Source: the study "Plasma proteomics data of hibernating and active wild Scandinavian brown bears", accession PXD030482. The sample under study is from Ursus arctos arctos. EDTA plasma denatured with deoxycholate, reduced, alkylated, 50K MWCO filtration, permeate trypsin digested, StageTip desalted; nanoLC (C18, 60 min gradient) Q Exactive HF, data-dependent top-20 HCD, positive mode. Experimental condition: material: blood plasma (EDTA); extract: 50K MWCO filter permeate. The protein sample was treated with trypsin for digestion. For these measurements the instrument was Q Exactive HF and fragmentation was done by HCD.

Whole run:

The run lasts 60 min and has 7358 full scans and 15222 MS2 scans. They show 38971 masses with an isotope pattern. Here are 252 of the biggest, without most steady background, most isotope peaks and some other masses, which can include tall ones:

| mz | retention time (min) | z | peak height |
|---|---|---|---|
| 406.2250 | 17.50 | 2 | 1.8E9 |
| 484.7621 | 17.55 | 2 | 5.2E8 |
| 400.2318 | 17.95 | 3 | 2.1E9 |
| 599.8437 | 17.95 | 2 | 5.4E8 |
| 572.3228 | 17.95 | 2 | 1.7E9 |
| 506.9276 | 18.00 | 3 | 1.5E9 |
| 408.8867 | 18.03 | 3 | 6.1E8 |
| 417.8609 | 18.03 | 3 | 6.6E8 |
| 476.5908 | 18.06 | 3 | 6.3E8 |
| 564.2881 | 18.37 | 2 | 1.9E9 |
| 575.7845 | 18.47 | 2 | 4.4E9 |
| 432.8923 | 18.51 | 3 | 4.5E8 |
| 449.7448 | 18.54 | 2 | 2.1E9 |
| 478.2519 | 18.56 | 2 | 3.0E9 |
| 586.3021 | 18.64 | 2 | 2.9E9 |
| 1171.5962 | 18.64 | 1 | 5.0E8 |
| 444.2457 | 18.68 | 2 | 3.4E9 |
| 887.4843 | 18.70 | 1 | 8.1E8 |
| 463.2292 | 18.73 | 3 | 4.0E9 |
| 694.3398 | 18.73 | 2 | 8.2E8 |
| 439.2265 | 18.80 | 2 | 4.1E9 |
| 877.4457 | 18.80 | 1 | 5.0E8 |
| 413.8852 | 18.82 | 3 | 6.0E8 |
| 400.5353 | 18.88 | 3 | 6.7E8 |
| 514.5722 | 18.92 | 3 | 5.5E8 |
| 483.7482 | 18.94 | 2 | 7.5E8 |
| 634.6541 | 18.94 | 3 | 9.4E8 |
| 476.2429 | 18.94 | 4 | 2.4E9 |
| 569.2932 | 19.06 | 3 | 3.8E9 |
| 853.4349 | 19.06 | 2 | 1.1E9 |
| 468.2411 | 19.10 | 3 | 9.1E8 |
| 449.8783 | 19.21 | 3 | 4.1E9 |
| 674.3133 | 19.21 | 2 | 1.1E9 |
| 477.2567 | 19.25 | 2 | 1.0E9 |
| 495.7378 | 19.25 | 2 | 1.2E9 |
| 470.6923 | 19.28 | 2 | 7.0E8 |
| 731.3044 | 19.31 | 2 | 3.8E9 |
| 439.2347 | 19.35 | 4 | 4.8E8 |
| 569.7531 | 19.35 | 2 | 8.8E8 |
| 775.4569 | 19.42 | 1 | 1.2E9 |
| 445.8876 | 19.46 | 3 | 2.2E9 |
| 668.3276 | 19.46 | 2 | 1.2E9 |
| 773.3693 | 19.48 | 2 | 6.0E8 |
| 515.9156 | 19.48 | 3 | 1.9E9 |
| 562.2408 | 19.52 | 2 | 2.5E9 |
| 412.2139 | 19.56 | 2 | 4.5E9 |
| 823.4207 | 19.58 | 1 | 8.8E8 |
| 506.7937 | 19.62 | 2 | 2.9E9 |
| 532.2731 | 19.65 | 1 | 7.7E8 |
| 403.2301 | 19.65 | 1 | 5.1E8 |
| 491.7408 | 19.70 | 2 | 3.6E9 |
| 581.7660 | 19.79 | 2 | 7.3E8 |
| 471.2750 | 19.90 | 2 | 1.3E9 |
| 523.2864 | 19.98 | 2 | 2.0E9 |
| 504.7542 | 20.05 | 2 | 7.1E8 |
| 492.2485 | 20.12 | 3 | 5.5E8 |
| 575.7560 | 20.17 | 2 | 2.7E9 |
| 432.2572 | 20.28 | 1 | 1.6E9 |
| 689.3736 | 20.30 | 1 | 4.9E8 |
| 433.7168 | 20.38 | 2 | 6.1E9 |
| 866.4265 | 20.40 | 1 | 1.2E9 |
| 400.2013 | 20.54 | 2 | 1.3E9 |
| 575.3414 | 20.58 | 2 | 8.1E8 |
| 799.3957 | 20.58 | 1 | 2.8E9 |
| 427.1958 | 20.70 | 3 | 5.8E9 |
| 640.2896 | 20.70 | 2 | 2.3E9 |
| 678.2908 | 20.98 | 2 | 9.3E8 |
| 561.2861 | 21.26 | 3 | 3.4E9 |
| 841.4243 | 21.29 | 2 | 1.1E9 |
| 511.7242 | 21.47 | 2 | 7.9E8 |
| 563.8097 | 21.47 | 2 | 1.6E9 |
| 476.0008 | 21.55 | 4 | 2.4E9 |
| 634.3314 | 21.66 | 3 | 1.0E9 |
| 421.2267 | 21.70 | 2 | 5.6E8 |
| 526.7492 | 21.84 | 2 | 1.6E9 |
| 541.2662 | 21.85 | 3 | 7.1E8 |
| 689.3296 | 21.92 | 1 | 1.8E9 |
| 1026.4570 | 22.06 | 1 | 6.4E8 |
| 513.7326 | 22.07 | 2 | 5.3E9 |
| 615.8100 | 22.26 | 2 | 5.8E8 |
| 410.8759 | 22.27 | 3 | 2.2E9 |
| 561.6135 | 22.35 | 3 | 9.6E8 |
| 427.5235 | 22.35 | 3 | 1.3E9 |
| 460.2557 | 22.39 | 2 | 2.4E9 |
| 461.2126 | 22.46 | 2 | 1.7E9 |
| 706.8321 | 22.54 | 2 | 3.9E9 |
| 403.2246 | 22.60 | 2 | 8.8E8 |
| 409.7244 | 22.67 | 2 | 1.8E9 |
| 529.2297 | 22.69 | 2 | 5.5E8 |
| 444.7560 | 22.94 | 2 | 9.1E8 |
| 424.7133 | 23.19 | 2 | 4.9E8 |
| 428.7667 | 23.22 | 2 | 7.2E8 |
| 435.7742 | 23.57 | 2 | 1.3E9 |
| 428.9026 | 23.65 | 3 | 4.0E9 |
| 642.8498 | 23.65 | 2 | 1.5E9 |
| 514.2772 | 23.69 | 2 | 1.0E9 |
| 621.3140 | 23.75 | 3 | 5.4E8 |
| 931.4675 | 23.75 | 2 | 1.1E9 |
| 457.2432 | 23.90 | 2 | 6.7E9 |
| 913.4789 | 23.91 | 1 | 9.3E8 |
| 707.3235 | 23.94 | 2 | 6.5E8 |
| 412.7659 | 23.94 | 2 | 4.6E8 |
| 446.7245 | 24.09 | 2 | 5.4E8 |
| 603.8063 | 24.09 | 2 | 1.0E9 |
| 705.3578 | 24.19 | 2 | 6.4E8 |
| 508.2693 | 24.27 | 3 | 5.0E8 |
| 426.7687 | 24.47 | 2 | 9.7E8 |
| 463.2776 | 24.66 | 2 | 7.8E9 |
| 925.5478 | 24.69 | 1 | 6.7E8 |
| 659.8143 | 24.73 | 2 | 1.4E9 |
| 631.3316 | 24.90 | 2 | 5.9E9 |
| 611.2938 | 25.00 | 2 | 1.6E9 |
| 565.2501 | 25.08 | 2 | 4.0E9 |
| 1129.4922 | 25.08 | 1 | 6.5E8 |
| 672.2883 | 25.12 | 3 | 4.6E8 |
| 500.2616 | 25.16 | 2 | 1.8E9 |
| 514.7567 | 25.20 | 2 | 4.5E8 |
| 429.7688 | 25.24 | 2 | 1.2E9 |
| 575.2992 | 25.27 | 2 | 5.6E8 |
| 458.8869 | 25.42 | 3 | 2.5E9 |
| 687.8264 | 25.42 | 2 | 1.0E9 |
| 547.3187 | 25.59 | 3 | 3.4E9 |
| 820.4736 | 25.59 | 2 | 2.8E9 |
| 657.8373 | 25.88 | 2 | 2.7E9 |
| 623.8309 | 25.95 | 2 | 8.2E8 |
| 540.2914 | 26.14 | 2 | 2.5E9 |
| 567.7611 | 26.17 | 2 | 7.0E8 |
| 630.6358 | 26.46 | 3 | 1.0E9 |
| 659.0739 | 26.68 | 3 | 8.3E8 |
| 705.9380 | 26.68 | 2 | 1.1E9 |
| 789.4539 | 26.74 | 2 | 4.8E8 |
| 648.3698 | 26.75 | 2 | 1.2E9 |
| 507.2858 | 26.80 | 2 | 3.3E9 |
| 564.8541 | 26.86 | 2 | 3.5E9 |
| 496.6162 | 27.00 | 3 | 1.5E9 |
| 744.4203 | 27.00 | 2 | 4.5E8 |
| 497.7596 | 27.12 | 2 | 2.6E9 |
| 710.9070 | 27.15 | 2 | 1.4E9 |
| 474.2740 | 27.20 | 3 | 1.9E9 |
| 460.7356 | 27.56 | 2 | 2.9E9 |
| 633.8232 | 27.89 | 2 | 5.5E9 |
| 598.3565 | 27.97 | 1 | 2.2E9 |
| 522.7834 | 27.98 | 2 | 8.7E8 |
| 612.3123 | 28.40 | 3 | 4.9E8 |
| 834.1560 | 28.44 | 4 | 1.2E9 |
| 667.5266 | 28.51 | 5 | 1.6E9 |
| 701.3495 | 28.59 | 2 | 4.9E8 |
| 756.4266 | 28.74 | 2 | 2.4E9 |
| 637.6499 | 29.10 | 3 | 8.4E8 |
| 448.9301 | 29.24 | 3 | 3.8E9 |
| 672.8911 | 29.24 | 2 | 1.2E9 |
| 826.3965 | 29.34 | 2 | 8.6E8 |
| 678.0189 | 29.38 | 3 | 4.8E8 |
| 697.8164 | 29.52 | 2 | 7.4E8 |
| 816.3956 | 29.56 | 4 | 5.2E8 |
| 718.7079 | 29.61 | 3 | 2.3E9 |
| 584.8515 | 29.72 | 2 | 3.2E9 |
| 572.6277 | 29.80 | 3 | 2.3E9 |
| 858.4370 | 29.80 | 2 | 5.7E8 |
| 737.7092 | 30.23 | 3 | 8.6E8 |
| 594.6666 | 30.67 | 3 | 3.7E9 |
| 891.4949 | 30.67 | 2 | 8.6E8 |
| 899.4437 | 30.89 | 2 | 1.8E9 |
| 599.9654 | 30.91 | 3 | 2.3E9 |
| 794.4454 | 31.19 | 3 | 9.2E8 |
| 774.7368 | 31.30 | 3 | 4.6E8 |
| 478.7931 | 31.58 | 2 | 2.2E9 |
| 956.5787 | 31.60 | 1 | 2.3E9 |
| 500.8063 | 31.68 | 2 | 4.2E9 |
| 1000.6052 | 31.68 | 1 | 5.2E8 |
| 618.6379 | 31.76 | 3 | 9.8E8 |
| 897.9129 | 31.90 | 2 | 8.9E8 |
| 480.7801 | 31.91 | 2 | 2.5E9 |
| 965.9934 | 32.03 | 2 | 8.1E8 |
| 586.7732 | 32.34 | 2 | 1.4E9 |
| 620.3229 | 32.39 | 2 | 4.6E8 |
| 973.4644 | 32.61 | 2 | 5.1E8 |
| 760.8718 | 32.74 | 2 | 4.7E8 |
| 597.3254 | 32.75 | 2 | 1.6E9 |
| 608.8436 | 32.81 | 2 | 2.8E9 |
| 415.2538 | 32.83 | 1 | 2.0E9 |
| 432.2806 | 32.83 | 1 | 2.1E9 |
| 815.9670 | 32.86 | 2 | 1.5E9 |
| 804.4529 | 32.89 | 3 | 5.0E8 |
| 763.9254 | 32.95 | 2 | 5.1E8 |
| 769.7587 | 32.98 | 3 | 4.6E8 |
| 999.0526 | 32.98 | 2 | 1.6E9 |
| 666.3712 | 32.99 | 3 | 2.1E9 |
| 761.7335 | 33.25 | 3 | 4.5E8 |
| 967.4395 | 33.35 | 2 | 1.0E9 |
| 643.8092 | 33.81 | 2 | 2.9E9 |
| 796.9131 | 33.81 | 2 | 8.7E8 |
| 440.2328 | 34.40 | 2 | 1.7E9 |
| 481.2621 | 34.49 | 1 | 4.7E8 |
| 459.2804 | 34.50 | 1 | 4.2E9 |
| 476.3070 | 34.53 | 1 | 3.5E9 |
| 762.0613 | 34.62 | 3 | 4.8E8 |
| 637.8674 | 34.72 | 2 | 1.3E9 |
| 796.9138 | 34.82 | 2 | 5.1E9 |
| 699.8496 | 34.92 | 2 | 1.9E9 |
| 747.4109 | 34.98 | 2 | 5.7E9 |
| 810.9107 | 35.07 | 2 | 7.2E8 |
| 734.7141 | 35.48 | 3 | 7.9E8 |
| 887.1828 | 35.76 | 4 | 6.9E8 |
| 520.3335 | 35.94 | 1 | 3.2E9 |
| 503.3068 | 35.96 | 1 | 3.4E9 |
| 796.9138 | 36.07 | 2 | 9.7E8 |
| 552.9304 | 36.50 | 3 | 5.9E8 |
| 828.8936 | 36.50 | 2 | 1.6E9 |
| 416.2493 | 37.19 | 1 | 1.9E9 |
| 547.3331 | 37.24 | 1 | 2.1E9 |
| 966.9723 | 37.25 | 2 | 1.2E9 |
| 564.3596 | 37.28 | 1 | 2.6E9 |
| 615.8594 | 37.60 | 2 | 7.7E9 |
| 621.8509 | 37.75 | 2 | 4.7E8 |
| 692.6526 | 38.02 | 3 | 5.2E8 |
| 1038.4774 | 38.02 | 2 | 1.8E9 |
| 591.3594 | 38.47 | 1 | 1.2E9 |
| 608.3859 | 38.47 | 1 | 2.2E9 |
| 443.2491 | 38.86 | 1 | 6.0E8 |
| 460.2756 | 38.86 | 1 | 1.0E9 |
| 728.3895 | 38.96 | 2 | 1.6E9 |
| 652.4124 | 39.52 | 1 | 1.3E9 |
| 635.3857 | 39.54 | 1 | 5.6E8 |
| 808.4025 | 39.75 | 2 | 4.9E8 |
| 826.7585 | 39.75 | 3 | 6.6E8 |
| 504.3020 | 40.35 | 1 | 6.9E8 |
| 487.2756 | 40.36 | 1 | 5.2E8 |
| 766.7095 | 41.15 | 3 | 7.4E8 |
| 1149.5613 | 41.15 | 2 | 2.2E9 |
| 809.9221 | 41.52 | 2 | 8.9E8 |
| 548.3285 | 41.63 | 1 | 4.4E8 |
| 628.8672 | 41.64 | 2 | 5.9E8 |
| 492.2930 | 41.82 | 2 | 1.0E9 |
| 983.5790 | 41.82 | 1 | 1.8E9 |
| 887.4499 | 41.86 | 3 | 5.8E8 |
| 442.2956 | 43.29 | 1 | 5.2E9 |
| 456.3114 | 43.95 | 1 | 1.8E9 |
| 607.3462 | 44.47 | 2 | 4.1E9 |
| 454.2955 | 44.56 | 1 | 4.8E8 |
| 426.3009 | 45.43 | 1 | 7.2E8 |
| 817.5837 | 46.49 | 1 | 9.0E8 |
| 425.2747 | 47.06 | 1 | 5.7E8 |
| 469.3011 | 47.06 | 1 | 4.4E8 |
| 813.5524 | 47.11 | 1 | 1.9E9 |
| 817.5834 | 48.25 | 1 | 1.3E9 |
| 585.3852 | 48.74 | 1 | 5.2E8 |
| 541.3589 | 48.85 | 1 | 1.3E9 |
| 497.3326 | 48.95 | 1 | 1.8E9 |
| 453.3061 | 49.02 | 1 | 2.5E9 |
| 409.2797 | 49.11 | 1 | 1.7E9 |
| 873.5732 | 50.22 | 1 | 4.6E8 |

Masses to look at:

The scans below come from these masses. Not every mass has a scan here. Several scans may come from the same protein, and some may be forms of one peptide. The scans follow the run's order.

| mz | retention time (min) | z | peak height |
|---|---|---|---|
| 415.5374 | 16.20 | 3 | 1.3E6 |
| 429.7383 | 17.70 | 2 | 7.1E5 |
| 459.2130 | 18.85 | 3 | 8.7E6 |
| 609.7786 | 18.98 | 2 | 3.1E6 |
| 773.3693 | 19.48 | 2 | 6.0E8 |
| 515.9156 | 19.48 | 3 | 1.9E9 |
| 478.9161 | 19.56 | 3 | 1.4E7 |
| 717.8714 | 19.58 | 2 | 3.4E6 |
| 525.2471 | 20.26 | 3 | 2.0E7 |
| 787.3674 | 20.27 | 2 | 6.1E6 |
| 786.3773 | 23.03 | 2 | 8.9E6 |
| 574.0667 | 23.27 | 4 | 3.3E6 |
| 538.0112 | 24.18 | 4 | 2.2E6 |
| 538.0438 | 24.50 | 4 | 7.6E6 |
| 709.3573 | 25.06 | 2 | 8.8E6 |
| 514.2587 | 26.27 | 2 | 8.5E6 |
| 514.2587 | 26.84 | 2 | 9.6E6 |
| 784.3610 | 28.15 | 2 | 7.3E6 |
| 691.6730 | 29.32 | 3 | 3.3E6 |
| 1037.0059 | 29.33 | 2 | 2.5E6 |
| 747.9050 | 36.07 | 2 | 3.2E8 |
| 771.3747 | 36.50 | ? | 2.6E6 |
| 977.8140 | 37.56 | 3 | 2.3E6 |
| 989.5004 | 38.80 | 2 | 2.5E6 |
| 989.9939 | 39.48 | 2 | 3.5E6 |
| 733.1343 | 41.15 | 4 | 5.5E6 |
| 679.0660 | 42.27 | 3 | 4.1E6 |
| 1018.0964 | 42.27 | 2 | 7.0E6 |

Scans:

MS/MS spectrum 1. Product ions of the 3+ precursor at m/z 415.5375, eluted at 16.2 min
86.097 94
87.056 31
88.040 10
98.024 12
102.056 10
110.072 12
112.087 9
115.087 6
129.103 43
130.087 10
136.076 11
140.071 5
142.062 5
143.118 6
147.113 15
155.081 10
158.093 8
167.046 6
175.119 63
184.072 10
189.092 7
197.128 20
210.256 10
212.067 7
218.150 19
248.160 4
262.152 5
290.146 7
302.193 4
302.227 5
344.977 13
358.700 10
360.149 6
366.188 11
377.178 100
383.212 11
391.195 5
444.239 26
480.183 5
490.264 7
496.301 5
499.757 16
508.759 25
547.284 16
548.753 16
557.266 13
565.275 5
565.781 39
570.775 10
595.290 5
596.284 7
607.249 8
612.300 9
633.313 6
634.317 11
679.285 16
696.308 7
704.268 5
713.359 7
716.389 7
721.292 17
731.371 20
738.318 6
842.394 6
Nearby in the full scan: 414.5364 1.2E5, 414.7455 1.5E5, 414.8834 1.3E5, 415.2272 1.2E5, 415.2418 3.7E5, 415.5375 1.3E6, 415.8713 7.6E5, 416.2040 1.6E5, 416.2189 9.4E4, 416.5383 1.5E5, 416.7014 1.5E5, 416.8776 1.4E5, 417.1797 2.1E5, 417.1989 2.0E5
Peptide candidates:
- NNERPSGISDR, 99%
Assigned peaks: 175.119 = y1, 290.146 = y2, 377.178 = y3, 189.092 = y3^2, 490.264 = y4, 547.284 = y5, 634.317 = y6, 731.371 = y7, 366.188 = y7^2, 444.239 = y8^2, 508.759 = y9^2, 565.781 = y10^2, 158.093 = y1-NH3, 360.149 = y3-NH3, 713.359 = y7-H2O, 499.757 = y9-H2O^2, 557.266 = y10-NH3^2, 212.067 = b2-NH3, 738.318 = b7-NH3, 87.056 = a1, 86.097 = imm. L/I, 88.040 = imm. D, 102.056 = imm. E, 112.087 = imm. R-NH3

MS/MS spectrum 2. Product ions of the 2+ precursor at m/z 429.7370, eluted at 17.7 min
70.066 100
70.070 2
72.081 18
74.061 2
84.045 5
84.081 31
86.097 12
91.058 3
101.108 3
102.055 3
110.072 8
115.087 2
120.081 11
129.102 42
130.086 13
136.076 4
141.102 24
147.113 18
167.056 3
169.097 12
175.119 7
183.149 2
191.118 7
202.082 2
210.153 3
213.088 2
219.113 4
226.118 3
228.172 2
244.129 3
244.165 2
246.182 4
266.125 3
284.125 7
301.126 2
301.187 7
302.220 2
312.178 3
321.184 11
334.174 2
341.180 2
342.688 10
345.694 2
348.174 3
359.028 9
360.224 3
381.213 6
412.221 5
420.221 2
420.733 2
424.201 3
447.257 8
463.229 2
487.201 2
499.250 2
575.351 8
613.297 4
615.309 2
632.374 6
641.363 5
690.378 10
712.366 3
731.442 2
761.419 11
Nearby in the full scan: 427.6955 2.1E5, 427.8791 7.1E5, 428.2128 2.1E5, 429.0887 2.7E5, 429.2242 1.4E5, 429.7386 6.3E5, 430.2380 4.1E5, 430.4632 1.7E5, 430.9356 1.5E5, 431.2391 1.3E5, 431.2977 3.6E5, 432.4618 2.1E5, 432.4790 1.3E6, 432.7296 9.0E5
Peptide candidates:
- PADKSNVK, 99%
Assigned peaks: 147.113 = y1, 246.182 = y2, 360.224 = y3, 447.257 = y4, 575.351 = y5, 690.378 = y6, 345.694 = y6^2, 761.419 = y7, 381.213 = y7^2, 169.097 = b2, 284.125 = b3, 412.221 = b4, 499.250 = b5, 613.297 = b6, 712.366 = b7, 129.102 = y1-H2O, 130.086 = y1-NH3, 228.172 = y2-H2O, 348.174 = b7-NH3^2, 141.102 = a2, 420.733 = p-H2O^2, 202.082 = internal SN, 244.129 = internal DK, 70.066 = imm. P, 72.081 = imm. V, 84.081 = imm. K-NH3, 101.108 = imm. K

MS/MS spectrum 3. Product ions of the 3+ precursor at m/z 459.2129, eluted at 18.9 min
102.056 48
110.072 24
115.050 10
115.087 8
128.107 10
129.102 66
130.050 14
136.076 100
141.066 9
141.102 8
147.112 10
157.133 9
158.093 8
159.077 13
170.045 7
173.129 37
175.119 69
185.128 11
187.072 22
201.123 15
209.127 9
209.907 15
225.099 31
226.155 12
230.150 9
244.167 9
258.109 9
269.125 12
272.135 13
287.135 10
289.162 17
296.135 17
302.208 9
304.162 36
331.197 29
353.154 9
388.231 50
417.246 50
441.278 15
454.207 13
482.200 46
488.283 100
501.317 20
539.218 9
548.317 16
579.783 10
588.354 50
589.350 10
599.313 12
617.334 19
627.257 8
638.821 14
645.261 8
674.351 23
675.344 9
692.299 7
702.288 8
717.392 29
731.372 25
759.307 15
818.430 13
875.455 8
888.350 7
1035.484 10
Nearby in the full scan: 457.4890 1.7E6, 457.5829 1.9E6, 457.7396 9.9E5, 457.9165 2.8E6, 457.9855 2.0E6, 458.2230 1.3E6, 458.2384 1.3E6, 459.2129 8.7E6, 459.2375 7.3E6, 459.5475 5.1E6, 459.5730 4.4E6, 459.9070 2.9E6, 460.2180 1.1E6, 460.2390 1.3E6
Peptide candidates:
- SHAGEYGGEALER, 99%
Assigned peaks: 175.119 = y1, 304.162 = y2, 417.246 = y3, 209.127 = y3^2, 488.283 = y4, 617.334 = y5, 674.351 = y6, 731.372 = y7, 225.099 = b2, 296.135 = b3, 353.154 = b4, 482.200 = b5, 645.261 = b6, 702.288 = b7, 759.307 = b8, 888.350 = b9, 158.093 = y1-NH3, 287.135 = y2-NH3, 599.313 = y5-H2O, 627.257 = b6-H2O, 454.207 = a5, 115.050 = internal GG, 157.133 = internal AL-CO, 159.077 = internal GE-CO, 185.128 = internal AL, 187.072 = internal GE, 258.109 = internal AGE, 102.056 = imm. E, 110.072 = imm. H, 136.076 = imm. Y

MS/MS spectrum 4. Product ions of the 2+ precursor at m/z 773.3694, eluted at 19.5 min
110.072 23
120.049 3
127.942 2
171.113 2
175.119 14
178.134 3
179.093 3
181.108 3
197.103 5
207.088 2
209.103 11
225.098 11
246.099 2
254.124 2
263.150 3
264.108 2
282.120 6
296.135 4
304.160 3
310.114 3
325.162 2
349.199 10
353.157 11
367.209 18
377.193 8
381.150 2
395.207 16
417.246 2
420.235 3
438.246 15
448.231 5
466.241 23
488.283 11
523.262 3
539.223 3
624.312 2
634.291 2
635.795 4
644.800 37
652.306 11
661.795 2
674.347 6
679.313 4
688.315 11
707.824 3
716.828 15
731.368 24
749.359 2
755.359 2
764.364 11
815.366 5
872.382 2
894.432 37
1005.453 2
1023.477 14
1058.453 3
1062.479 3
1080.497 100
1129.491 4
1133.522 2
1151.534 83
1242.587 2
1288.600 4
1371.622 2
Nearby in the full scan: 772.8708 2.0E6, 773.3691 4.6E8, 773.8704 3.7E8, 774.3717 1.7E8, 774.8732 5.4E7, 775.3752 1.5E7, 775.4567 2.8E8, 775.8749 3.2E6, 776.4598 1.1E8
Against scan 3, the neutral mass is about 170.11 Da heavier. Shared peaks include scan 3's y1, y2, y3, y4, y6 and y7. Moved by the same mass: that scan's b2 to 395.207 (b4 here), b3 to 466.241 (b5 here), b4 to 523.262 (b6 here), b5 to 652.306 (b7 here), b6 to 815.366 (b8 here).
Peptide candidates:
- IGSHAGEYGGEALER, 99%
Assigned peaks: 175.119 = y1, 304.160 = y2, 417.246 = y3, 488.283 = y4, 674.347 = y6, 731.368 = y7, 894.432 = y8, 1023.477 = y9, 1080.497 = y10, 1151.534 = y11, 1288.600 = y12, 644.800 = y12^2, 688.315 = y13^2, 716.828 = y14^2, 171.113 = b2, 395.207 = b4, 466.241 = b5, 523.262 = b6, 652.306 = b7, 815.366 = b8, 872.382 = b9, 1058.453 = b11, 1129.491 = b12, 1242.587 = b13, 1371.622 = b14, 1062.479 = y10-H2O, 1133.522 = y11-H2O, 635.795 = y12-H2O^2, 679.313 = y13-H2O^2, 707.824 = y14-H2O^2, 377.193 = b4-H2O, 448.231 = b5-H2O, 634.291 = b7-H2O, 367.209 = a4, 438.246 = a5, 624.312 = a7, 764.364 = p-H2O^2, 181.108 = internal HA-CO, 197.103 = internal SH-CO, 207.088 = internal SH-H2O, 209.103 = internal HA, 225.098 = internal SH, 264.108 = internal GSH-H2O, 282.120 = internal GSH, 296.135 = internal SHA, 353.157 = internal GSHA, 110.072 = imm. H

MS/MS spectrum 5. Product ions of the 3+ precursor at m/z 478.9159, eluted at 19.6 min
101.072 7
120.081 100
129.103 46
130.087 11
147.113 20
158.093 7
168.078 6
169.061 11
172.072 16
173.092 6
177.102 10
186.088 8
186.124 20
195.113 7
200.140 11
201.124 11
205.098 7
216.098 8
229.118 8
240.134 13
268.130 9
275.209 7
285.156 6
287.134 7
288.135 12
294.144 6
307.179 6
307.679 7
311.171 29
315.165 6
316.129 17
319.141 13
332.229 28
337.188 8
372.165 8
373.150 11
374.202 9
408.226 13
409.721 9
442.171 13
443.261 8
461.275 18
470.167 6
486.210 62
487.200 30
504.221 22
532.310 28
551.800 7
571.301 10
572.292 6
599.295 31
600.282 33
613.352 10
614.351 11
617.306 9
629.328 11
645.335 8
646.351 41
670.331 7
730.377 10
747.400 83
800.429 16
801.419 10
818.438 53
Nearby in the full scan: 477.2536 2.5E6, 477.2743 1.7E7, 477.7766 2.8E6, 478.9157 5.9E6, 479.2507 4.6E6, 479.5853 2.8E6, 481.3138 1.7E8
Peptide candidates:
- QGFGNIATNAEGKK, 99%
Assigned peaks: 147.113 = y1, 275.209 = y2, 332.229 = y3, 461.275 = y4, 532.310 = y5, 646.351 = y6, 747.400 = y7, 374.202 = y7^2, 818.438 = y8, 409.721 = y8^2, 551.800 = y11^2, 186.088 = b2, 504.221 = b5, 617.306 = b6, 129.103 = y1-H2O, 130.087 = y1-NH3, 443.261 = y4-H2O, 629.328 = y6-NH3, 315.165 = y6-NH3^2, 730.377 = y7-NH3, 800.429 = y8-H2O, 801.419 = y8-NH3, 645.335 = y13-NH3^2, 168.078 = b2-H2O, 169.061 = b2-NH3, 316.129 = b3-NH3, 372.165 = b4-H2O, 373.150 = b4-NH3, 486.210 = b5-H2O, 487.200 = b5-NH3, 599.295 = b6-H2O, 600.282 = b6-NH3, 670.331 = b7-H2O, 101.072 = a1, 158.093 = a2, 172.072 = internal GN, 173.092 = internal AT, 177.102 = internal GF-CO, 186.124 = internal GK, 205.098 = internal GF, 216.098 = internal TN, 285.156 = internal GNI, 287.134 = internal ATN, 319.141 = internal FGN, 120.081 = imm. F

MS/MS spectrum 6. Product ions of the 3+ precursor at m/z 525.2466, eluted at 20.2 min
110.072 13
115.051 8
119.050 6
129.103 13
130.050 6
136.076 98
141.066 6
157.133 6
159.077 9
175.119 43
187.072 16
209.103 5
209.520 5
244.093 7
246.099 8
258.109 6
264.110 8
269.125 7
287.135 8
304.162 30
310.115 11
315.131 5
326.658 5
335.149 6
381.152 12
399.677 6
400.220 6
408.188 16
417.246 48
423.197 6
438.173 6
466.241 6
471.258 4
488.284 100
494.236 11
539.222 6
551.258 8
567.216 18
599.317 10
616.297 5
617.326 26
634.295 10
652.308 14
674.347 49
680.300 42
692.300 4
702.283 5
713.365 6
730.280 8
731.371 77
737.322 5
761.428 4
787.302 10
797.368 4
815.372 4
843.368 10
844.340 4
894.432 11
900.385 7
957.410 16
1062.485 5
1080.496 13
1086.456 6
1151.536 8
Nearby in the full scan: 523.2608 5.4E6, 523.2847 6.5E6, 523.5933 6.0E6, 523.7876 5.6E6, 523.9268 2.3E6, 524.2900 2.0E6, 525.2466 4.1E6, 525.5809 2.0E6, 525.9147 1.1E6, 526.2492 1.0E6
Against scan 4, this peptide measures about 27.99 Da heavier. Recurring here: scan 4's y2, y3, y4, y6, y7, y8, y10 and y11. Moved by the same mass: that scan's b4 to 423.197, b5 to 494.236, b6 to 551.258, b7 to 680.300, b8 to 843.368.
Peptide candidates:
- [Formyl]-IGSHAGEYGGEALER, 55%
- IGS[Formyl]HAGEYGGEALER, 30%
Assigned peaks (best match): 175.119 = y1, 304.162 = y2, 417.246 = y3, 488.284 = y4, 617.326 = y5, 674.347 = y6, 731.371 = y7, 894.432 = y8, 1080.496 = y10, 1151.536 = y11, 423.197 = b4, 494.236 = b5, 551.258 = b6, 680.300 = b7, 843.368 = b8, 900.385 = b9, 957.410 = b10, 1086.456 = b11, 287.135 = y2-NH3, 400.220 = y3-NH3, 471.258 = y4-NH3, 599.317 = y5-H2O, 713.365 = y7-H2O, 1062.485 = y10-H2O, 466.241 = a5, 652.308 = a7, 815.372 = a8, 115.051 = internal GG, 159.077 = internal GE-CO, 187.072 = internal GE, 209.103 = internal HA, 244.093 = internal GGE, 258.109 = internal AGE, 315.131 = internal GGEA, 110.072 = imm. H, 136.076 = imm. Y

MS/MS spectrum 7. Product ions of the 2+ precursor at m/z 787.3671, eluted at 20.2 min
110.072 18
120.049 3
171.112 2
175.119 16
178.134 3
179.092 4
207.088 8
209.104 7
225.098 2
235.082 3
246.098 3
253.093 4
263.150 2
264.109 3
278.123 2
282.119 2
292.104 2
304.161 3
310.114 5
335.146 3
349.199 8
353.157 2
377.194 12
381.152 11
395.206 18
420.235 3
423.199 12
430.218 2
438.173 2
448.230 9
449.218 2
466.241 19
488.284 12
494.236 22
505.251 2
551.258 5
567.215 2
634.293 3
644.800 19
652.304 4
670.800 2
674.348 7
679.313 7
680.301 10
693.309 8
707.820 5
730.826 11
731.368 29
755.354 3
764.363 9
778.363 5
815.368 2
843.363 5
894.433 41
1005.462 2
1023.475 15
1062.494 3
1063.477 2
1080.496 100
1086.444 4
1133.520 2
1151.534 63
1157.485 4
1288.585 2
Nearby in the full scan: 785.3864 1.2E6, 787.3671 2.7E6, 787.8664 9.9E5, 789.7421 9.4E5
Compared with scan 4, this peptide measures about 28.00 Da heavier. The peaks in common include that scan's y6, y7, y8, y9, y10, y11, y12 and y12^2. Moved by the same mass: that scan's b4 to 423.199, b5 to 494.236, b6 to 551.258, b7 to 680.301, b8 to 843.363.
Peptide candidates:
- IGS[Formyl]HAGEYGGEALER, 90%
Assigned peaks: 175.119 = y1, 304.161 = y2, 488.284 = y4, 674.348 = y6, 731.368 = y7, 894.433 = y8, 1023.475 = y9, 1080.496 = y10, 1151.534 = y11, 1288.585 = y12, 644.800 = y12^2, 730.826 = y14^2, 171.112 = b2, 423.199 = b4, 494.236 = b5, 551.258 = b6, 680.301 = b7, 843.363 = b8, 1086.444 = b11, 1157.485 = b12, 1005.462 = y9-H2O, 1062.494 = y10-H2O, 1063.477 = y10-NH3, 1133.520 = y11-H2O, 693.309 = y13-H2O^2, 395.206 = a4, 466.241 = a5, 652.304 = a7, 815.368 = a8, 778.363 = p-H2O^2, 209.104 = internal HA, 225.098 = internal S[Formyl]H-CO, 235.082 = internal S[Formyl]H-H2O, 253.093 = internal S[Formyl]H, 292.104 = internal GS[Formyl]H-H2O, 310.114 = internal GS[Formyl]H, 381.152 = internal GS[Formyl]HA, 110.072 = imm. H

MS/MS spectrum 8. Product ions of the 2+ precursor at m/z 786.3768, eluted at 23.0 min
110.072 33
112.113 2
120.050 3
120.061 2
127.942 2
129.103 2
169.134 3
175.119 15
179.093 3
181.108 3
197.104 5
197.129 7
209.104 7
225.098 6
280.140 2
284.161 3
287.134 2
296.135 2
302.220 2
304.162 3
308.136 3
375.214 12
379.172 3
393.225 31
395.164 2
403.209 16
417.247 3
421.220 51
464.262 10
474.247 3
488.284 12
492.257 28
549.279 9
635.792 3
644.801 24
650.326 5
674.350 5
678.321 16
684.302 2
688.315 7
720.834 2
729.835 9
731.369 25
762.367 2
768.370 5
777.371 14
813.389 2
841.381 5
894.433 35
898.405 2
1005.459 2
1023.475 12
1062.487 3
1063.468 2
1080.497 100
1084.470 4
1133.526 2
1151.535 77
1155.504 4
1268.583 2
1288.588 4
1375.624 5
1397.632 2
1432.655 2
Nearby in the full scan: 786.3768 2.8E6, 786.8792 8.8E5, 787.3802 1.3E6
Compared with scan 4, the neutral mass is about 26.01 Da heavier. Shared peaks include scan 4's y7, y8, y9, y10, y11, y12, y12^2 and y13^2. Shifted by that mass: scan 4's b2 to 197.129, b4 to 421.220, b5 to 492.257, b6 to 549.279, b7 to 678.321.
Peptide candidates:
- [Delta:H(2)C(2)]-IGSHAGEYGGEALER, 70%
Assigned peaks: 175.119 = y1, 304.162 = y2, 417.247 = y3, 488.284 = y4, 674.350 = y6, 731.369 = y7, 894.433 = y8, 1023.475 = y9, 1080.497 = y10, 1151.535 = y11, 1288.588 = y12, 644.801 = y12^2, 1375.624 = y13, 688.315 = y13^2, 1432.655 = y14, 197.129 = b2, 284.161 = b3, 421.220 = b4, 492.257 = b5, 549.279 = b6, 678.321 = b7, 841.381 = b8, 898.405 = b9, 1084.470 = b11, 1155.504 = b12, 1268.583 = b13, 1397.632 = b14, 287.134 = y2-NH3, 1005.459 = y9-H2O, 1062.487 = y10-H2O, 1063.468 = y10-NH3, 1133.526 = y11-H2O, 635.792 = y12-H2O^2, 403.209 = b4-H2O, 474.247 = b5-H2O, 112.113 = a1, 169.134 = a2, 393.225 = a4, 464.262 = a5, 650.326 = a7, 813.389 = a8, 777.371 = p-H2O^2, 181.108 = internal HA-CO, 197.104 = internal SH-CO, 209.104 = internal HA, 225.098 = internal SH, 296.135 = internal SHA, 110.072 = imm. H

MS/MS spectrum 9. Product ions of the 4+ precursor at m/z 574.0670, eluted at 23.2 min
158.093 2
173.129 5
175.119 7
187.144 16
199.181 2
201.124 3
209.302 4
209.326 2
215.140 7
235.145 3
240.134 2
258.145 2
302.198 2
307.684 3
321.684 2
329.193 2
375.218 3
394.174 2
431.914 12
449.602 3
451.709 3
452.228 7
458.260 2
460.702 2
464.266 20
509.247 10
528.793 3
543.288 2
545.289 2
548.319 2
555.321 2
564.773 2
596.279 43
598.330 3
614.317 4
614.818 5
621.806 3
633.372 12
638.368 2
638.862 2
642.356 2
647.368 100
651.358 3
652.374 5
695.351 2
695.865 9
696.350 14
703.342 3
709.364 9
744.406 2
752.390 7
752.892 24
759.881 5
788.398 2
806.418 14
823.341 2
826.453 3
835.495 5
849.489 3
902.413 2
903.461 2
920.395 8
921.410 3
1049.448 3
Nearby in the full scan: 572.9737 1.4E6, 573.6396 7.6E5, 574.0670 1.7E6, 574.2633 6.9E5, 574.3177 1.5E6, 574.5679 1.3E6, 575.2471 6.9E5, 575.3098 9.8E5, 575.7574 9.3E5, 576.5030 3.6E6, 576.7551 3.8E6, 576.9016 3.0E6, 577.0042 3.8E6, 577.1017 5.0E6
Peptide candidates:
- KREEVPTLRP[Oxidation]APPPISGGGYR, 55%
- KREEVP[Oxidation]TLRPAPPPISGGGYR, 15%
Assigned peaks (best match): 175.119 = y1, 452.228 = y4, 509.247 = y5, 596.279 = y6, 709.364 = y7, 806.418 = y8, 903.461 = y9, 826.453 = y16^2, 543.288 = b4, 642.356 = b5, 321.684 = b5^2, 555.321 = b9^2, 647.368 = b11^2, 431.914 = b11^3, 464.266 = b12^3, 849.489 = b15^2, 158.093 = y1-NH3, 788.398 = y8-H2O, 638.368 = b11-H2O^2, 638.862 = b11-NH3^2, 173.129 = internal IS-CO, 187.144 = internal TL-CO, 201.124 = internal IS, 215.140 = internal TL, 240.134 = internal ISG-H2O, 258.145 = internal ISG, 652.374 = internal PTLRP[Oxidation]A

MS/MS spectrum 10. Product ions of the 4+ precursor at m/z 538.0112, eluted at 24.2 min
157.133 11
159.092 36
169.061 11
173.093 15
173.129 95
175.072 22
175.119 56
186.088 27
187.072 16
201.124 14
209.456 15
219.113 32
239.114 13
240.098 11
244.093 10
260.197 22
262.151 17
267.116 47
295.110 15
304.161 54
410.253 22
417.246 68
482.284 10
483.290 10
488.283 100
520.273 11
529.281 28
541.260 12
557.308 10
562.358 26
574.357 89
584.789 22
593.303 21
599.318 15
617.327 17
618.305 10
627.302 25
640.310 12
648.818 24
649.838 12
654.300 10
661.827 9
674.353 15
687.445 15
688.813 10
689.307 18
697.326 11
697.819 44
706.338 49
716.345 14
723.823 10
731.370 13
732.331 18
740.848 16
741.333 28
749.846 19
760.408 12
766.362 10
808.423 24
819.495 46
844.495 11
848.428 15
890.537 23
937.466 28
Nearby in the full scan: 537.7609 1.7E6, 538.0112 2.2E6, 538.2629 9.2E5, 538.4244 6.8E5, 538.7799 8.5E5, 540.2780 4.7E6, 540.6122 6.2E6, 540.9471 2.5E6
Peptide candidates:
- ATWDKIGSHAGEYGGEALER picked at isotope +2, 90%
Assigned peaks: 175.119 = y1, 304.161 = y2, 417.246 = y3, 488.283 = y4, 617.327 = y5, 674.353 = y6, 731.370 = y7, 173.093 = b2, 627.302 = b12^2, 599.318 = y5-H2O, 716.345 = p^3, 244.093 = internal GGE, 159.092 = imm. W

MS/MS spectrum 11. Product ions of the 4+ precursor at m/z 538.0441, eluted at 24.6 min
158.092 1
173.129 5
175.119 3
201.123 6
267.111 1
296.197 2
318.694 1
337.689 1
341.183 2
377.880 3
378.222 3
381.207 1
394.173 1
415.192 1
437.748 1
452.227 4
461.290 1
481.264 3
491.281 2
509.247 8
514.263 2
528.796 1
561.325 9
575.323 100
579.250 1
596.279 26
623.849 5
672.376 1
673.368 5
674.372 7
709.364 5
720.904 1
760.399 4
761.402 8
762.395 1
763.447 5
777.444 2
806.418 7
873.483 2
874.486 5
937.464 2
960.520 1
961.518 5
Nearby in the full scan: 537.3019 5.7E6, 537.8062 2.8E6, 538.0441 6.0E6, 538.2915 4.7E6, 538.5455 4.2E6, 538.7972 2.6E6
Peptide candidates:
- REEVPTLRPAPPPISGGGYR, 99%
Assigned peaks: 175.119 = y1, 452.227 = y4, 509.247 = y5, 596.279 = y6, 709.364 = y7, 806.418 = y8, 415.192 = b3, 514.263 = b4, 491.281 = b8^2, 575.323 = b10^2, 623.849 = b11^2, 672.376 = b12^2, 720.904 = b13^2, 777.444 = b14^2, 158.092 = y1-NH3, 579.250 = y6-NH3, 173.129 = internal IS-CO, 201.123 = internal IS

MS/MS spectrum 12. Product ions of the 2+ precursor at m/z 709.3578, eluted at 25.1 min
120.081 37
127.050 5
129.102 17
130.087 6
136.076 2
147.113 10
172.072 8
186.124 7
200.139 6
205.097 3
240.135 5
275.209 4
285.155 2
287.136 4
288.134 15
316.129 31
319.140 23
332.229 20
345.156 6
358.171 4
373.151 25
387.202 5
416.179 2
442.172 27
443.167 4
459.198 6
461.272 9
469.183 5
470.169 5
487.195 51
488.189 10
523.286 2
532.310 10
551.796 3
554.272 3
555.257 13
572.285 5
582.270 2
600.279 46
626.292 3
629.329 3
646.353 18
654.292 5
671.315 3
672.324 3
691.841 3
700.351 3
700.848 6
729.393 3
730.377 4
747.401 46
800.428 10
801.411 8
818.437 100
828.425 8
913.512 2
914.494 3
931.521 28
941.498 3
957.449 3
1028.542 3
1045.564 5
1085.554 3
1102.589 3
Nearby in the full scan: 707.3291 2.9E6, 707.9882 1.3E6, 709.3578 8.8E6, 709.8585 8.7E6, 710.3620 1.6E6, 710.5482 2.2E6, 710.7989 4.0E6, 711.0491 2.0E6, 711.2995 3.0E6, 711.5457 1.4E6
Compared with scan 5, this peptide measures about 17.02 Da lighter. The peaks in common include that scan's y2, y3, y4, y5, y6, y7, y8 and y11^2. Moved by the same mass: scan 5's b5 to 487.195, b6 to 600.279.
Peptide candidates:
- [Gln->pyro-Glu]-QGFGNIATNAEGKK, 99%
Assigned peaks: 147.113 = y1, 275.209 = y2, 332.229 = y3, 461.272 = y4, 532.310 = y5, 646.353 = y6, 747.401 = y7, 818.437 = y8, 931.521 = y9, 1045.564 = y10, 523.286 = y10^2, 1102.589 = y11, 551.796 = y11^2, 316.129 = b3, 373.151 = b4, 487.195 = b5, 600.279 = b6, 671.315 = b7, 957.449 = b10, 129.102 = y1-H2O, 130.087 = y1-NH3, 629.329 = y6-NH3, 729.393 = y7-H2O, 730.377 = y7-NH3, 800.428 = y8-H2O, 801.411 = y8-NH3, 913.512 = y9-H2O, 914.494 = y9-NH3, 1028.542 = y10-NH3, 1085.554 = y11-NH3, 469.183 = b5-H2O, 470.169 = b5-NH3, 582.270 = b6-H2O, 654.292 = b7-NH3, 288.134 = a3, 345.156 = a4, 459.198 = a5, 572.285 = a6, 700.351 = p-H2O^2, 700.848 = p-NH3^2, 172.072 = internal GN, 186.124 = internal GK, 205.097 = internal GF, 285.155 = internal GNI, 287.136 = internal ATN, 319.140 = internal FGN, 358.171 = internal ATNA, 416.179 = internal TNAE, 120.081 = imm. F

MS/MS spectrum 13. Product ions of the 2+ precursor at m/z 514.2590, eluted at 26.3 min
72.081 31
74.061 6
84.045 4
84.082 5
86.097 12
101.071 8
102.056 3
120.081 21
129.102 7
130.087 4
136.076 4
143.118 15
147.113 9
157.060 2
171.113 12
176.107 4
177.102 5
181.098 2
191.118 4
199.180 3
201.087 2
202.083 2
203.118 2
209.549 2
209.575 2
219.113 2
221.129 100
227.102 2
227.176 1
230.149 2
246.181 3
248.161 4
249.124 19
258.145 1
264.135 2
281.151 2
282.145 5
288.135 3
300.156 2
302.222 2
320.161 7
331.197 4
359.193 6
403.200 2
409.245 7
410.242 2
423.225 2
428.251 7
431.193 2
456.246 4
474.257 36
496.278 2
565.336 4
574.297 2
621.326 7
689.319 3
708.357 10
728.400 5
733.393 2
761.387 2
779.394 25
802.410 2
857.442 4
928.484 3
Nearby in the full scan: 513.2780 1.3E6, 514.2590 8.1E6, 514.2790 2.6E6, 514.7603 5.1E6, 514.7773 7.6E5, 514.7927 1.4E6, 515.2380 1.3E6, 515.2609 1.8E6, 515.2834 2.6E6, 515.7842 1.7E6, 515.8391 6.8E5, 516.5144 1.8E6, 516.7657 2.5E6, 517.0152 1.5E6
Peptide candidates:
- TFASFPT[Formyl]TK, 85%
Assigned peaks: 147.113 = y1, 248.161 = y2, 474.257 = y4, 621.326 = y5, 708.357 = y6, 779.394 = y7, 249.124 = b2, 320.161 = b3, 129.102 = y1-H2O, 130.087 = y1-NH3, 230.149 = y2-H2O, 359.193 = y3-H2O, 456.246 = y4-H2O, 761.387 = y7-H2O, 74.061 = a1, 221.129 = a2, 191.118 = internal FA-CO, 219.113 = internal FA, 227.102 = internal PT[Formyl], 403.200 = internal ASFP, 84.082 = imm. K-NH3, 120.081 = imm. F

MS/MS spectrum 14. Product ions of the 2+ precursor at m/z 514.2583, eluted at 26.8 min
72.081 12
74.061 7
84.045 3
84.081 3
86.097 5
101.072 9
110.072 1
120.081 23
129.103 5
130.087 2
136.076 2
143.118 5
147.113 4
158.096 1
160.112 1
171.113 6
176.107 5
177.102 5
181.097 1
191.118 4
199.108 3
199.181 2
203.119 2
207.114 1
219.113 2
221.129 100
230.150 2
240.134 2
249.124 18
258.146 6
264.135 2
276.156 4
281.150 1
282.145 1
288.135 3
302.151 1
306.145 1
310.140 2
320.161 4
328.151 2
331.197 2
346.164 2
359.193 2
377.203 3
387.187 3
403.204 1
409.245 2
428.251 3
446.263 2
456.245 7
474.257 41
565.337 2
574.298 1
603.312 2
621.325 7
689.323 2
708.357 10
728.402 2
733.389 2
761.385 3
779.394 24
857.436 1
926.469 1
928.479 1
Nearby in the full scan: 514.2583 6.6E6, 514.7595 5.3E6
Same precursor as scan 13. A modification may sit on another residue here, which would move the fragments between the two sites. Shared peaks include scan 13's b2, b3, y1, y4, y5, y6 and y7.
Peptide candidates:
- TFASFPTT[Formyl]K, 85%
Assigned peaks: 147.113 = y1, 276.156 = y2, 377.203 = y3, 474.257 = y4, 621.325 = y5, 708.357 = y6, 779.394 = y7, 926.469 = y8, 249.124 = b2, 320.161 = b3, 129.103 = y1-H2O, 130.087 = y1-NH3, 258.146 = y2-H2O, 359.193 = y3-H2O, 456.245 = y4-H2O, 603.312 = y5-H2O, 761.385 = y7-H2O, 302.151 = b3-H2O, 74.061 = a1, 221.129 = a2, 171.113 = internal PT-CO, 181.097 = internal PT-H2O, 191.118 = internal FA-CO, 199.108 = internal PT, 219.113 = internal FA, 288.135 = internal FAS-H2O, 306.145 = internal FAS, 310.140 = internal PTT[Formyl]-H2O, 328.151 = internal PTT[Formyl], 84.081 = imm. K-NH3, 120.081 = imm. F

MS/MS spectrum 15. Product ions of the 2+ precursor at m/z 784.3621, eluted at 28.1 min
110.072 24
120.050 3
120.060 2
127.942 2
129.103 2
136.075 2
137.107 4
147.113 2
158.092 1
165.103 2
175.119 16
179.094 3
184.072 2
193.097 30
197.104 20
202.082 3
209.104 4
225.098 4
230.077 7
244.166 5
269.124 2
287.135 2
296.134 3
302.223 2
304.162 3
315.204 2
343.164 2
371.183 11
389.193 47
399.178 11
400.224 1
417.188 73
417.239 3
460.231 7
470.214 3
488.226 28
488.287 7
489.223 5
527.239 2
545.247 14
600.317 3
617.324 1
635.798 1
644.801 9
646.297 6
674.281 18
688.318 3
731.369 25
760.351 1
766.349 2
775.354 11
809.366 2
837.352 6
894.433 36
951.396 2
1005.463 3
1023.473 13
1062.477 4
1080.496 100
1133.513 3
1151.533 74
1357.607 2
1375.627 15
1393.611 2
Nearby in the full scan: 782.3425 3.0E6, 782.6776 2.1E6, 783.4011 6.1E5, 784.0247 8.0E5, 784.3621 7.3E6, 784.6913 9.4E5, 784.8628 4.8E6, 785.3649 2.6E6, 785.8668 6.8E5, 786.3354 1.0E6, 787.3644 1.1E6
Peptide candidates: not identified

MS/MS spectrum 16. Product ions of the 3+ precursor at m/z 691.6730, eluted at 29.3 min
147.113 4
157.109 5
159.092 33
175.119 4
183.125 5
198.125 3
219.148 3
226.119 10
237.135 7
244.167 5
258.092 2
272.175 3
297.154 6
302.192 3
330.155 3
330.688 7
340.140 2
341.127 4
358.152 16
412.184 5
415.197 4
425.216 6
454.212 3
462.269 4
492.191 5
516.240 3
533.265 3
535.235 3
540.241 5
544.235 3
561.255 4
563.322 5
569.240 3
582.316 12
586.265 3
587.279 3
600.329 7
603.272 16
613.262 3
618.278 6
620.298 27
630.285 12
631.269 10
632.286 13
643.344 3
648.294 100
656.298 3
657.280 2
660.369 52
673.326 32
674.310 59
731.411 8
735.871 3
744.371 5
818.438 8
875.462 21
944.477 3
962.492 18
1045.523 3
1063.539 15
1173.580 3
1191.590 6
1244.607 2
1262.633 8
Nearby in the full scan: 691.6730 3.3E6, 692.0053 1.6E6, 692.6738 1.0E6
Peptide candidates:
- GNWLDPQAQTSGSAPTSSLR, 99%
Assigned peaks: 175.119 = y1, 462.269 = y4, 563.322 = y5, 660.369 = y6, 330.688 = y6^2, 731.411 = y7, 818.438 = y8, 875.462 = y9, 962.492 = y10, 1063.539 = y11, 1191.590 = y12, 1262.633 = y13, 744.371 = y15^2, 358.152 = b3, 586.265 = b5, 157.109 = y1-H2O, 643.344 = y6-NH3, 944.477 = y10-H2O, 1045.523 = y11-H2O, 1173.580 = y12-H2O, 735.871 = y15-NH3^2, 340.140 = b3-H2O, 341.127 = b3-NH3, 454.212 = b4-NH3, 569.240 = b5-NH3, 330.155 = a3, 297.154 = internal PQA, 412.184 = internal DPQA, 415.197 = internal WLD, 425.216 = internal PQAQ, 159.092 = imm. W

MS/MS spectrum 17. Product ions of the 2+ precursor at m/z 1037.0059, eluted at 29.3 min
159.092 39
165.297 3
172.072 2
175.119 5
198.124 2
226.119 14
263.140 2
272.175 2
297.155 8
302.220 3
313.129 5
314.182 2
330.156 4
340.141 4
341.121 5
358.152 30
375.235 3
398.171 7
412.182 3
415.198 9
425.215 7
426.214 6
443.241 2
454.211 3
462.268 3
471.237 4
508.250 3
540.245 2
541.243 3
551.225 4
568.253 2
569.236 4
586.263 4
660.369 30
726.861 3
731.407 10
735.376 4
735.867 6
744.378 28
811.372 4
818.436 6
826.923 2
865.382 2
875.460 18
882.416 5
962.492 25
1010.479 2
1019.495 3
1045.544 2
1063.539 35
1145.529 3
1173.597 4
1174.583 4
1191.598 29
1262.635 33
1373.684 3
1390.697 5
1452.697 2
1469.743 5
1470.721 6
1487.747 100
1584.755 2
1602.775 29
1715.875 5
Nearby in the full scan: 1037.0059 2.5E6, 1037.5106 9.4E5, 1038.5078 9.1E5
Same neutral mass as scan 16, at another charge and at about the same time. The peaks in common include that scan's y7, y8, y9, y10, y11, y12, y13 and y15^2.
Peptide candidates:
- GNWLDPQAQTSGSAPTSSLR, 99%
Assigned peaks: 175.119 = y1, 375.235 = y3, 462.268 = y4, 660.369 = y6, 731.407 = y7, 818.436 = y8, 875.460 = y9, 962.492 = y10, 1063.539 = y11, 1191.598 = y12, 1262.635 = y13, 1390.697 = y14, 1487.747 = y15, 744.378 = y15^2, 1602.775 = y16, 172.072 = b2, 358.152 = b3, 471.237 = b4, 586.263 = b5, 811.372 = b7, 882.416 = b8, 1010.479 = b9, 1173.597 = y12-H2O, 1469.743 = y15-H2O, 1470.721 = y15-NH3, 735.376 = y15-H2O^2, 735.867 = y15-NH3^2, 1584.755 = y16-H2O, 340.141 = b3-H2O, 341.121 = b3-NH3, 454.211 = b4-NH3, 568.253 = b5-H2O, 569.236 = b5-NH3, 865.382 = b8-NH3, 330.156 = a3, 443.241 = a4, 198.124 = internal PQ-CO, 226.119 = internal PQ, 297.155 = internal PQA, 412.182 = internal DPQA, 415.198 = internal WLD, 425.215 = internal PQAQ, 159.092 = imm. W

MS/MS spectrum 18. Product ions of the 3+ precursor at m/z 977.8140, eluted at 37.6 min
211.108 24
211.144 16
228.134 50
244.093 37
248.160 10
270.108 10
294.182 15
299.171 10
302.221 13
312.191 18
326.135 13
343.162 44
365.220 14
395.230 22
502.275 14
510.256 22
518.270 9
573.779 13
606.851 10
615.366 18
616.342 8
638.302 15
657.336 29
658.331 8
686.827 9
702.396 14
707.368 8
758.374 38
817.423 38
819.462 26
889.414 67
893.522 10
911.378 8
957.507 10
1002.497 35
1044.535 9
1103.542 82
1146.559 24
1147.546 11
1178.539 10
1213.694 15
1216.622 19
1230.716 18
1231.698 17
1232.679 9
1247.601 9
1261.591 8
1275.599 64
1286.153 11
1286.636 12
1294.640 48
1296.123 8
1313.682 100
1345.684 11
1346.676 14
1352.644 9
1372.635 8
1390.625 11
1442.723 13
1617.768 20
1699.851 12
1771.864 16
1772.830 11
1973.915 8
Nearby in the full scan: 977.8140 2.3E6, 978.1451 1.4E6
Peptide candidates:
- VQDPPAVHLSN[Deamidated]GSGQEPITIMTFDFTK picked at isotope +1, 85%
Assigned peaks: 248.160 = y2, 395.230 = y3, 510.256 = y4, 758.374 = y6, 889.414 = y7, 1002.497 = y8, 1103.542 = y9, 1216.622 = y10, 1313.682 = y11, 1442.723 = y12, 1771.864 = y16, 1973.915 = y18, 1294.640 = y24^2, 228.134 = b2, 343.162 = b3, 707.368 = b7, 957.507 = b9, 1044.535 = b10, 1617.768 = b16, 211.108 = b2-NH3, 326.135 = b3-NH3, 211.144 = internal PI, 244.093 = internal QD, 294.182 = internal PIT-H2O, 312.191 = internal PIT, 365.220 = internal PPAV, 502.275 = internal PPAVH, 615.366 = internal PPAVHL

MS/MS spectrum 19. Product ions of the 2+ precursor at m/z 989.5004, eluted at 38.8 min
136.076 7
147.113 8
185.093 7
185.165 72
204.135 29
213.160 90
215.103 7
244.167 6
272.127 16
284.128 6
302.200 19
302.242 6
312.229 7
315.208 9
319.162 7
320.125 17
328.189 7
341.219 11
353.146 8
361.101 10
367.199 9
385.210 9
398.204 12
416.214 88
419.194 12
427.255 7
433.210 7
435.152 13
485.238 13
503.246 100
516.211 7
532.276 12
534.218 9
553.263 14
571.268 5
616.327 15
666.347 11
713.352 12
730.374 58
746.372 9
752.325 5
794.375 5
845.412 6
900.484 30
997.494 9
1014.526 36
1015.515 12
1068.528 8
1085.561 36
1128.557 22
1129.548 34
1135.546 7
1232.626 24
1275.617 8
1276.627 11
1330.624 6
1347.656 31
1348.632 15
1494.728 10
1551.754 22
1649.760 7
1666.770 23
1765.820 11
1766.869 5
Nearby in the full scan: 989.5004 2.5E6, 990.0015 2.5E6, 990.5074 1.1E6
Peptide candidates:
- VLVDGFDFANGINISPDGK, 99%
Assigned peaks: 147.113 = y1, 204.135 = y2, 319.162 = y3, 416.214 = y4, 503.246 = y5, 616.327 = y6, 730.374 = y7, 900.484 = y9, 1014.526 = y10, 1085.561 = y11, 1232.626 = y12, 1347.656 = y13, 1494.728 = y14, 1551.754 = y15, 1666.770 = y16, 213.160 = b2, 312.229 = b3, 427.255 = b4, 746.372 = b7, 1135.546 = b11, 398.204 = y4-H2O, 485.238 = y5-H2O, 713.352 = y7-NH3, 997.494 = y10-NH3, 1068.528 = y11-NH3, 1330.624 = y13-NH3, 1649.760 = y16-NH3, 185.165 = a2, 185.093 = internal SP, 215.103 = internal VD, 272.127 = internal VDG, 320.125 = internal DGF, 328.189 = internal LVD, 341.219 = internal INI, 385.210 = internal LVDG, 419.194 = internal VDGF, 435.152 = internal DGFD

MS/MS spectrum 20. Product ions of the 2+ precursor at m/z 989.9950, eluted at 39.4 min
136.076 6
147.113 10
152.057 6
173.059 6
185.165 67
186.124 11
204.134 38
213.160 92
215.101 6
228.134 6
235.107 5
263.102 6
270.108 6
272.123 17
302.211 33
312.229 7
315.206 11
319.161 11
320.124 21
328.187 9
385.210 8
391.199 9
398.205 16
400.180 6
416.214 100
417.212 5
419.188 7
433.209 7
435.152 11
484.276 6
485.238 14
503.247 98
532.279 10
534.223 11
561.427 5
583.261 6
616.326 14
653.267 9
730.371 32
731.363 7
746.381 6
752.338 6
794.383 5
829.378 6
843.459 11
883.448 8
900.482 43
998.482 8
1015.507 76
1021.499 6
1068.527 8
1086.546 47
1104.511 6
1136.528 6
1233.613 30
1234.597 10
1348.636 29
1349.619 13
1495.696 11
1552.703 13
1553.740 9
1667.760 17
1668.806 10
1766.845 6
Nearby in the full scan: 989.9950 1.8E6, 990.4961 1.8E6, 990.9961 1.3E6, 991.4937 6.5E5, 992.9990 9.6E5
Relative to scan 19, this peptide measures about 0.99 Da heavier. The peaks in common include scan 19's y1, y2, y3, y4, y5, y6, y7 and y9. Shifted by that mass: scan 19's b11 to 1136.528, y10 to 1015.507, y11 to 1086.546, y12 to 1233.613, y13 to 1348.636.
Peptide candidates:
- VLVDGFDFAN[Deamidated]GINISPDGK, 99%
Assigned peaks: 147.113 = y1, 204.134 = y2, 319.161 = y3, 416.214 = y4, 503.247 = y5, 616.326 = y6, 730.371 = y7, 843.459 = y8, 900.482 = y9, 1015.507 = y10, 1086.546 = y11, 1233.613 = y12, 1348.636 = y13, 1495.696 = y14, 1667.760 = y16, 1766.845 = y17, 213.160 = b2, 312.229 = b3, 484.276 = b5, 746.381 = b7, 1136.528 = b11, 186.124 = y2-H2O, 398.205 = y4-H2O, 485.238 = y5-H2O, 883.448 = y9-NH3, 998.482 = y10-NH3, 1068.527 = y11-H2O, 185.165 = a2, 215.101 = internal VD, 228.134 = internal IN, 235.107 = internal FD-CO, 263.102 = internal FD, 270.108 = internal PDG, 272.123 = internal VDG, 320.124 = internal DGF, 328.187 = internal LVD, 385.210 = internal LVDG, 400.180 = internal N[Deamidated]GIN, 435.152 = internal DGFD

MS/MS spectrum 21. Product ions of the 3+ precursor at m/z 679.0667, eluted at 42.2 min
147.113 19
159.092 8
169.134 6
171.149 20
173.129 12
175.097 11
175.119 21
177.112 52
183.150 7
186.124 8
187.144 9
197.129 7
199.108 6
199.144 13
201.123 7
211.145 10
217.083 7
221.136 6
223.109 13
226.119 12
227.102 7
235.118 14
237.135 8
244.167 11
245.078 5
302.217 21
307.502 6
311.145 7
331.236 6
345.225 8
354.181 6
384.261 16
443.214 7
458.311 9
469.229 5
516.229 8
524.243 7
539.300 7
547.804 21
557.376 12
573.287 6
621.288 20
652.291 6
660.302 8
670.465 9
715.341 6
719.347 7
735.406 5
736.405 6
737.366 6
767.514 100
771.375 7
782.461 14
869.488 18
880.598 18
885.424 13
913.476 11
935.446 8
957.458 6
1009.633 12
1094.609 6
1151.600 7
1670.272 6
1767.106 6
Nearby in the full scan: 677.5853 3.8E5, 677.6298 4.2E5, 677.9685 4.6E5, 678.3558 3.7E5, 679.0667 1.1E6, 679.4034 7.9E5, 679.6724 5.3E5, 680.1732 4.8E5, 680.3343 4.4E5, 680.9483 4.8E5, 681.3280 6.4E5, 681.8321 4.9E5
Peptide candidates:
- VVLSSGSGPELELPLVLGLR, 99%
Assigned peaks: 175.119 = y1, 345.225 = y3, 458.311 = y4, 557.376 = y5, 670.465 = y6, 767.514 = y7, 384.261 = y7^2, 880.598 = y8, 1009.633 = y9, 199.144 = b2, 171.149 = a2, 469.229 = internal PELE

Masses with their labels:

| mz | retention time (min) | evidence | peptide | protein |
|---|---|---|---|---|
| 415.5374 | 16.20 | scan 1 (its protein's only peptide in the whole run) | NNERPSGISDR | Ig-like domain-containing protein (A0A452SXE1) (rests on one peptide) |
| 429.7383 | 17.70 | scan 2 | PADKSNVK | HBA (or a close relative) |
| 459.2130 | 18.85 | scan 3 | SHAGEYGGEALER | HBA (or a close relative) |
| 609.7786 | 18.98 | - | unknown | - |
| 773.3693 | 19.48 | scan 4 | IGSHAGEYGGEALER | HBA (or a close relative) |
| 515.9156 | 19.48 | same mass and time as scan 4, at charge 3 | IGSHAGEYGGEALER | HBA (or a close relative) |
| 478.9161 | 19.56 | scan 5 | QGFGNIATNAEGKK | FGB |
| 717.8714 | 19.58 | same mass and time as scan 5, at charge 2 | QGFGNIATNAEGKK | FGB |
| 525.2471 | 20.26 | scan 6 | [Formyl]-IGSHAGEYGGEALER (site uncertain) | HBA (or a close relative) |
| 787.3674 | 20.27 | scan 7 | IGS[Formyl]HAGEYGGEALER | HBA (or a close relative) |
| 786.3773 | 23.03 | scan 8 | [Delta:H(2)C(2)]-IGSHAGEYGGEALER (uncertain) | HBA (or a close relative), if the peptide is right |
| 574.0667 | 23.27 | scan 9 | KREEVPTLRP[Oxidation]APPPISGGGYR (uncertain) | FGB, if the peptide is right |
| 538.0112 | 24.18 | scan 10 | ATWDKIGSHAGEYGGEALER picked at isotope +2 | HBA (or a close relative) |
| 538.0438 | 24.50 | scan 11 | REEVPTLRPAPPPISGGGYR | FGB |
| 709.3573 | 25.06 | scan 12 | [Gln->pyro-Glu]-QGFGNIATNAEGKK | FGB |
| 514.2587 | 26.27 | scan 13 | TFASFPT[Formyl]TK | HBA (or a close relative) |
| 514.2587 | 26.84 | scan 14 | TFASFPTT[Formyl]K | HBA (or a close relative) |
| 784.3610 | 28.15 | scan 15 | unknown | - |
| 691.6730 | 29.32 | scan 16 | GNWLDPQAQTSGSAPTSSLR | SHBG |
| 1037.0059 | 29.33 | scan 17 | GNWLDPQAQTSGSAPTSSLR | SHBG |
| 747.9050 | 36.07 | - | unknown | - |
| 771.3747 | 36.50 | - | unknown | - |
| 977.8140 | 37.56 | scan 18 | VQDPPAVHLSN[Deamidated]GSGQEPITIMTFDFTK picked at isotope +1 | SHBG |
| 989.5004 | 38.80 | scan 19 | VLVDGFDFANGINISPDGK | PON1 |
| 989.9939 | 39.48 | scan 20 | VLVDGFDFAN[Deamidated]GINISPDGK | PON1 |
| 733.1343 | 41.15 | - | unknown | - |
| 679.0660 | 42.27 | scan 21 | VVLSSGSGPELELPLVLGLR | SHBG |
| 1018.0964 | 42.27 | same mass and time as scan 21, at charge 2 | VVLSSGSGPELELPLVLGLR | SHBG |

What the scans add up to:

- Scans 2, 3, 4, 6, 7, 10, 13 and 14: 5 peptides of Hemoglobin subunit alpha (HBA, P68235, Ursus maritimus). These scans cover residues 5-41 of its 142 residues. Scan 8 may belong here too.
- Scans 5, 11 and 12: 2 peptides of Fibrinogen beta chain (FGB, A0A8M1FDK5, Ursus maritimus). These scans cover residues 134-153 and 382-395 of its 572 residues. Scan 9 may belong here too.
- Scans 16, 17, 18 and 21: 3 peptides of Sex hormone-binding globulin (SHBG, A0A452QA18, Ursus americanus). These scans cover residues 41-67, 199-218 and 289-308 of its 404 residues.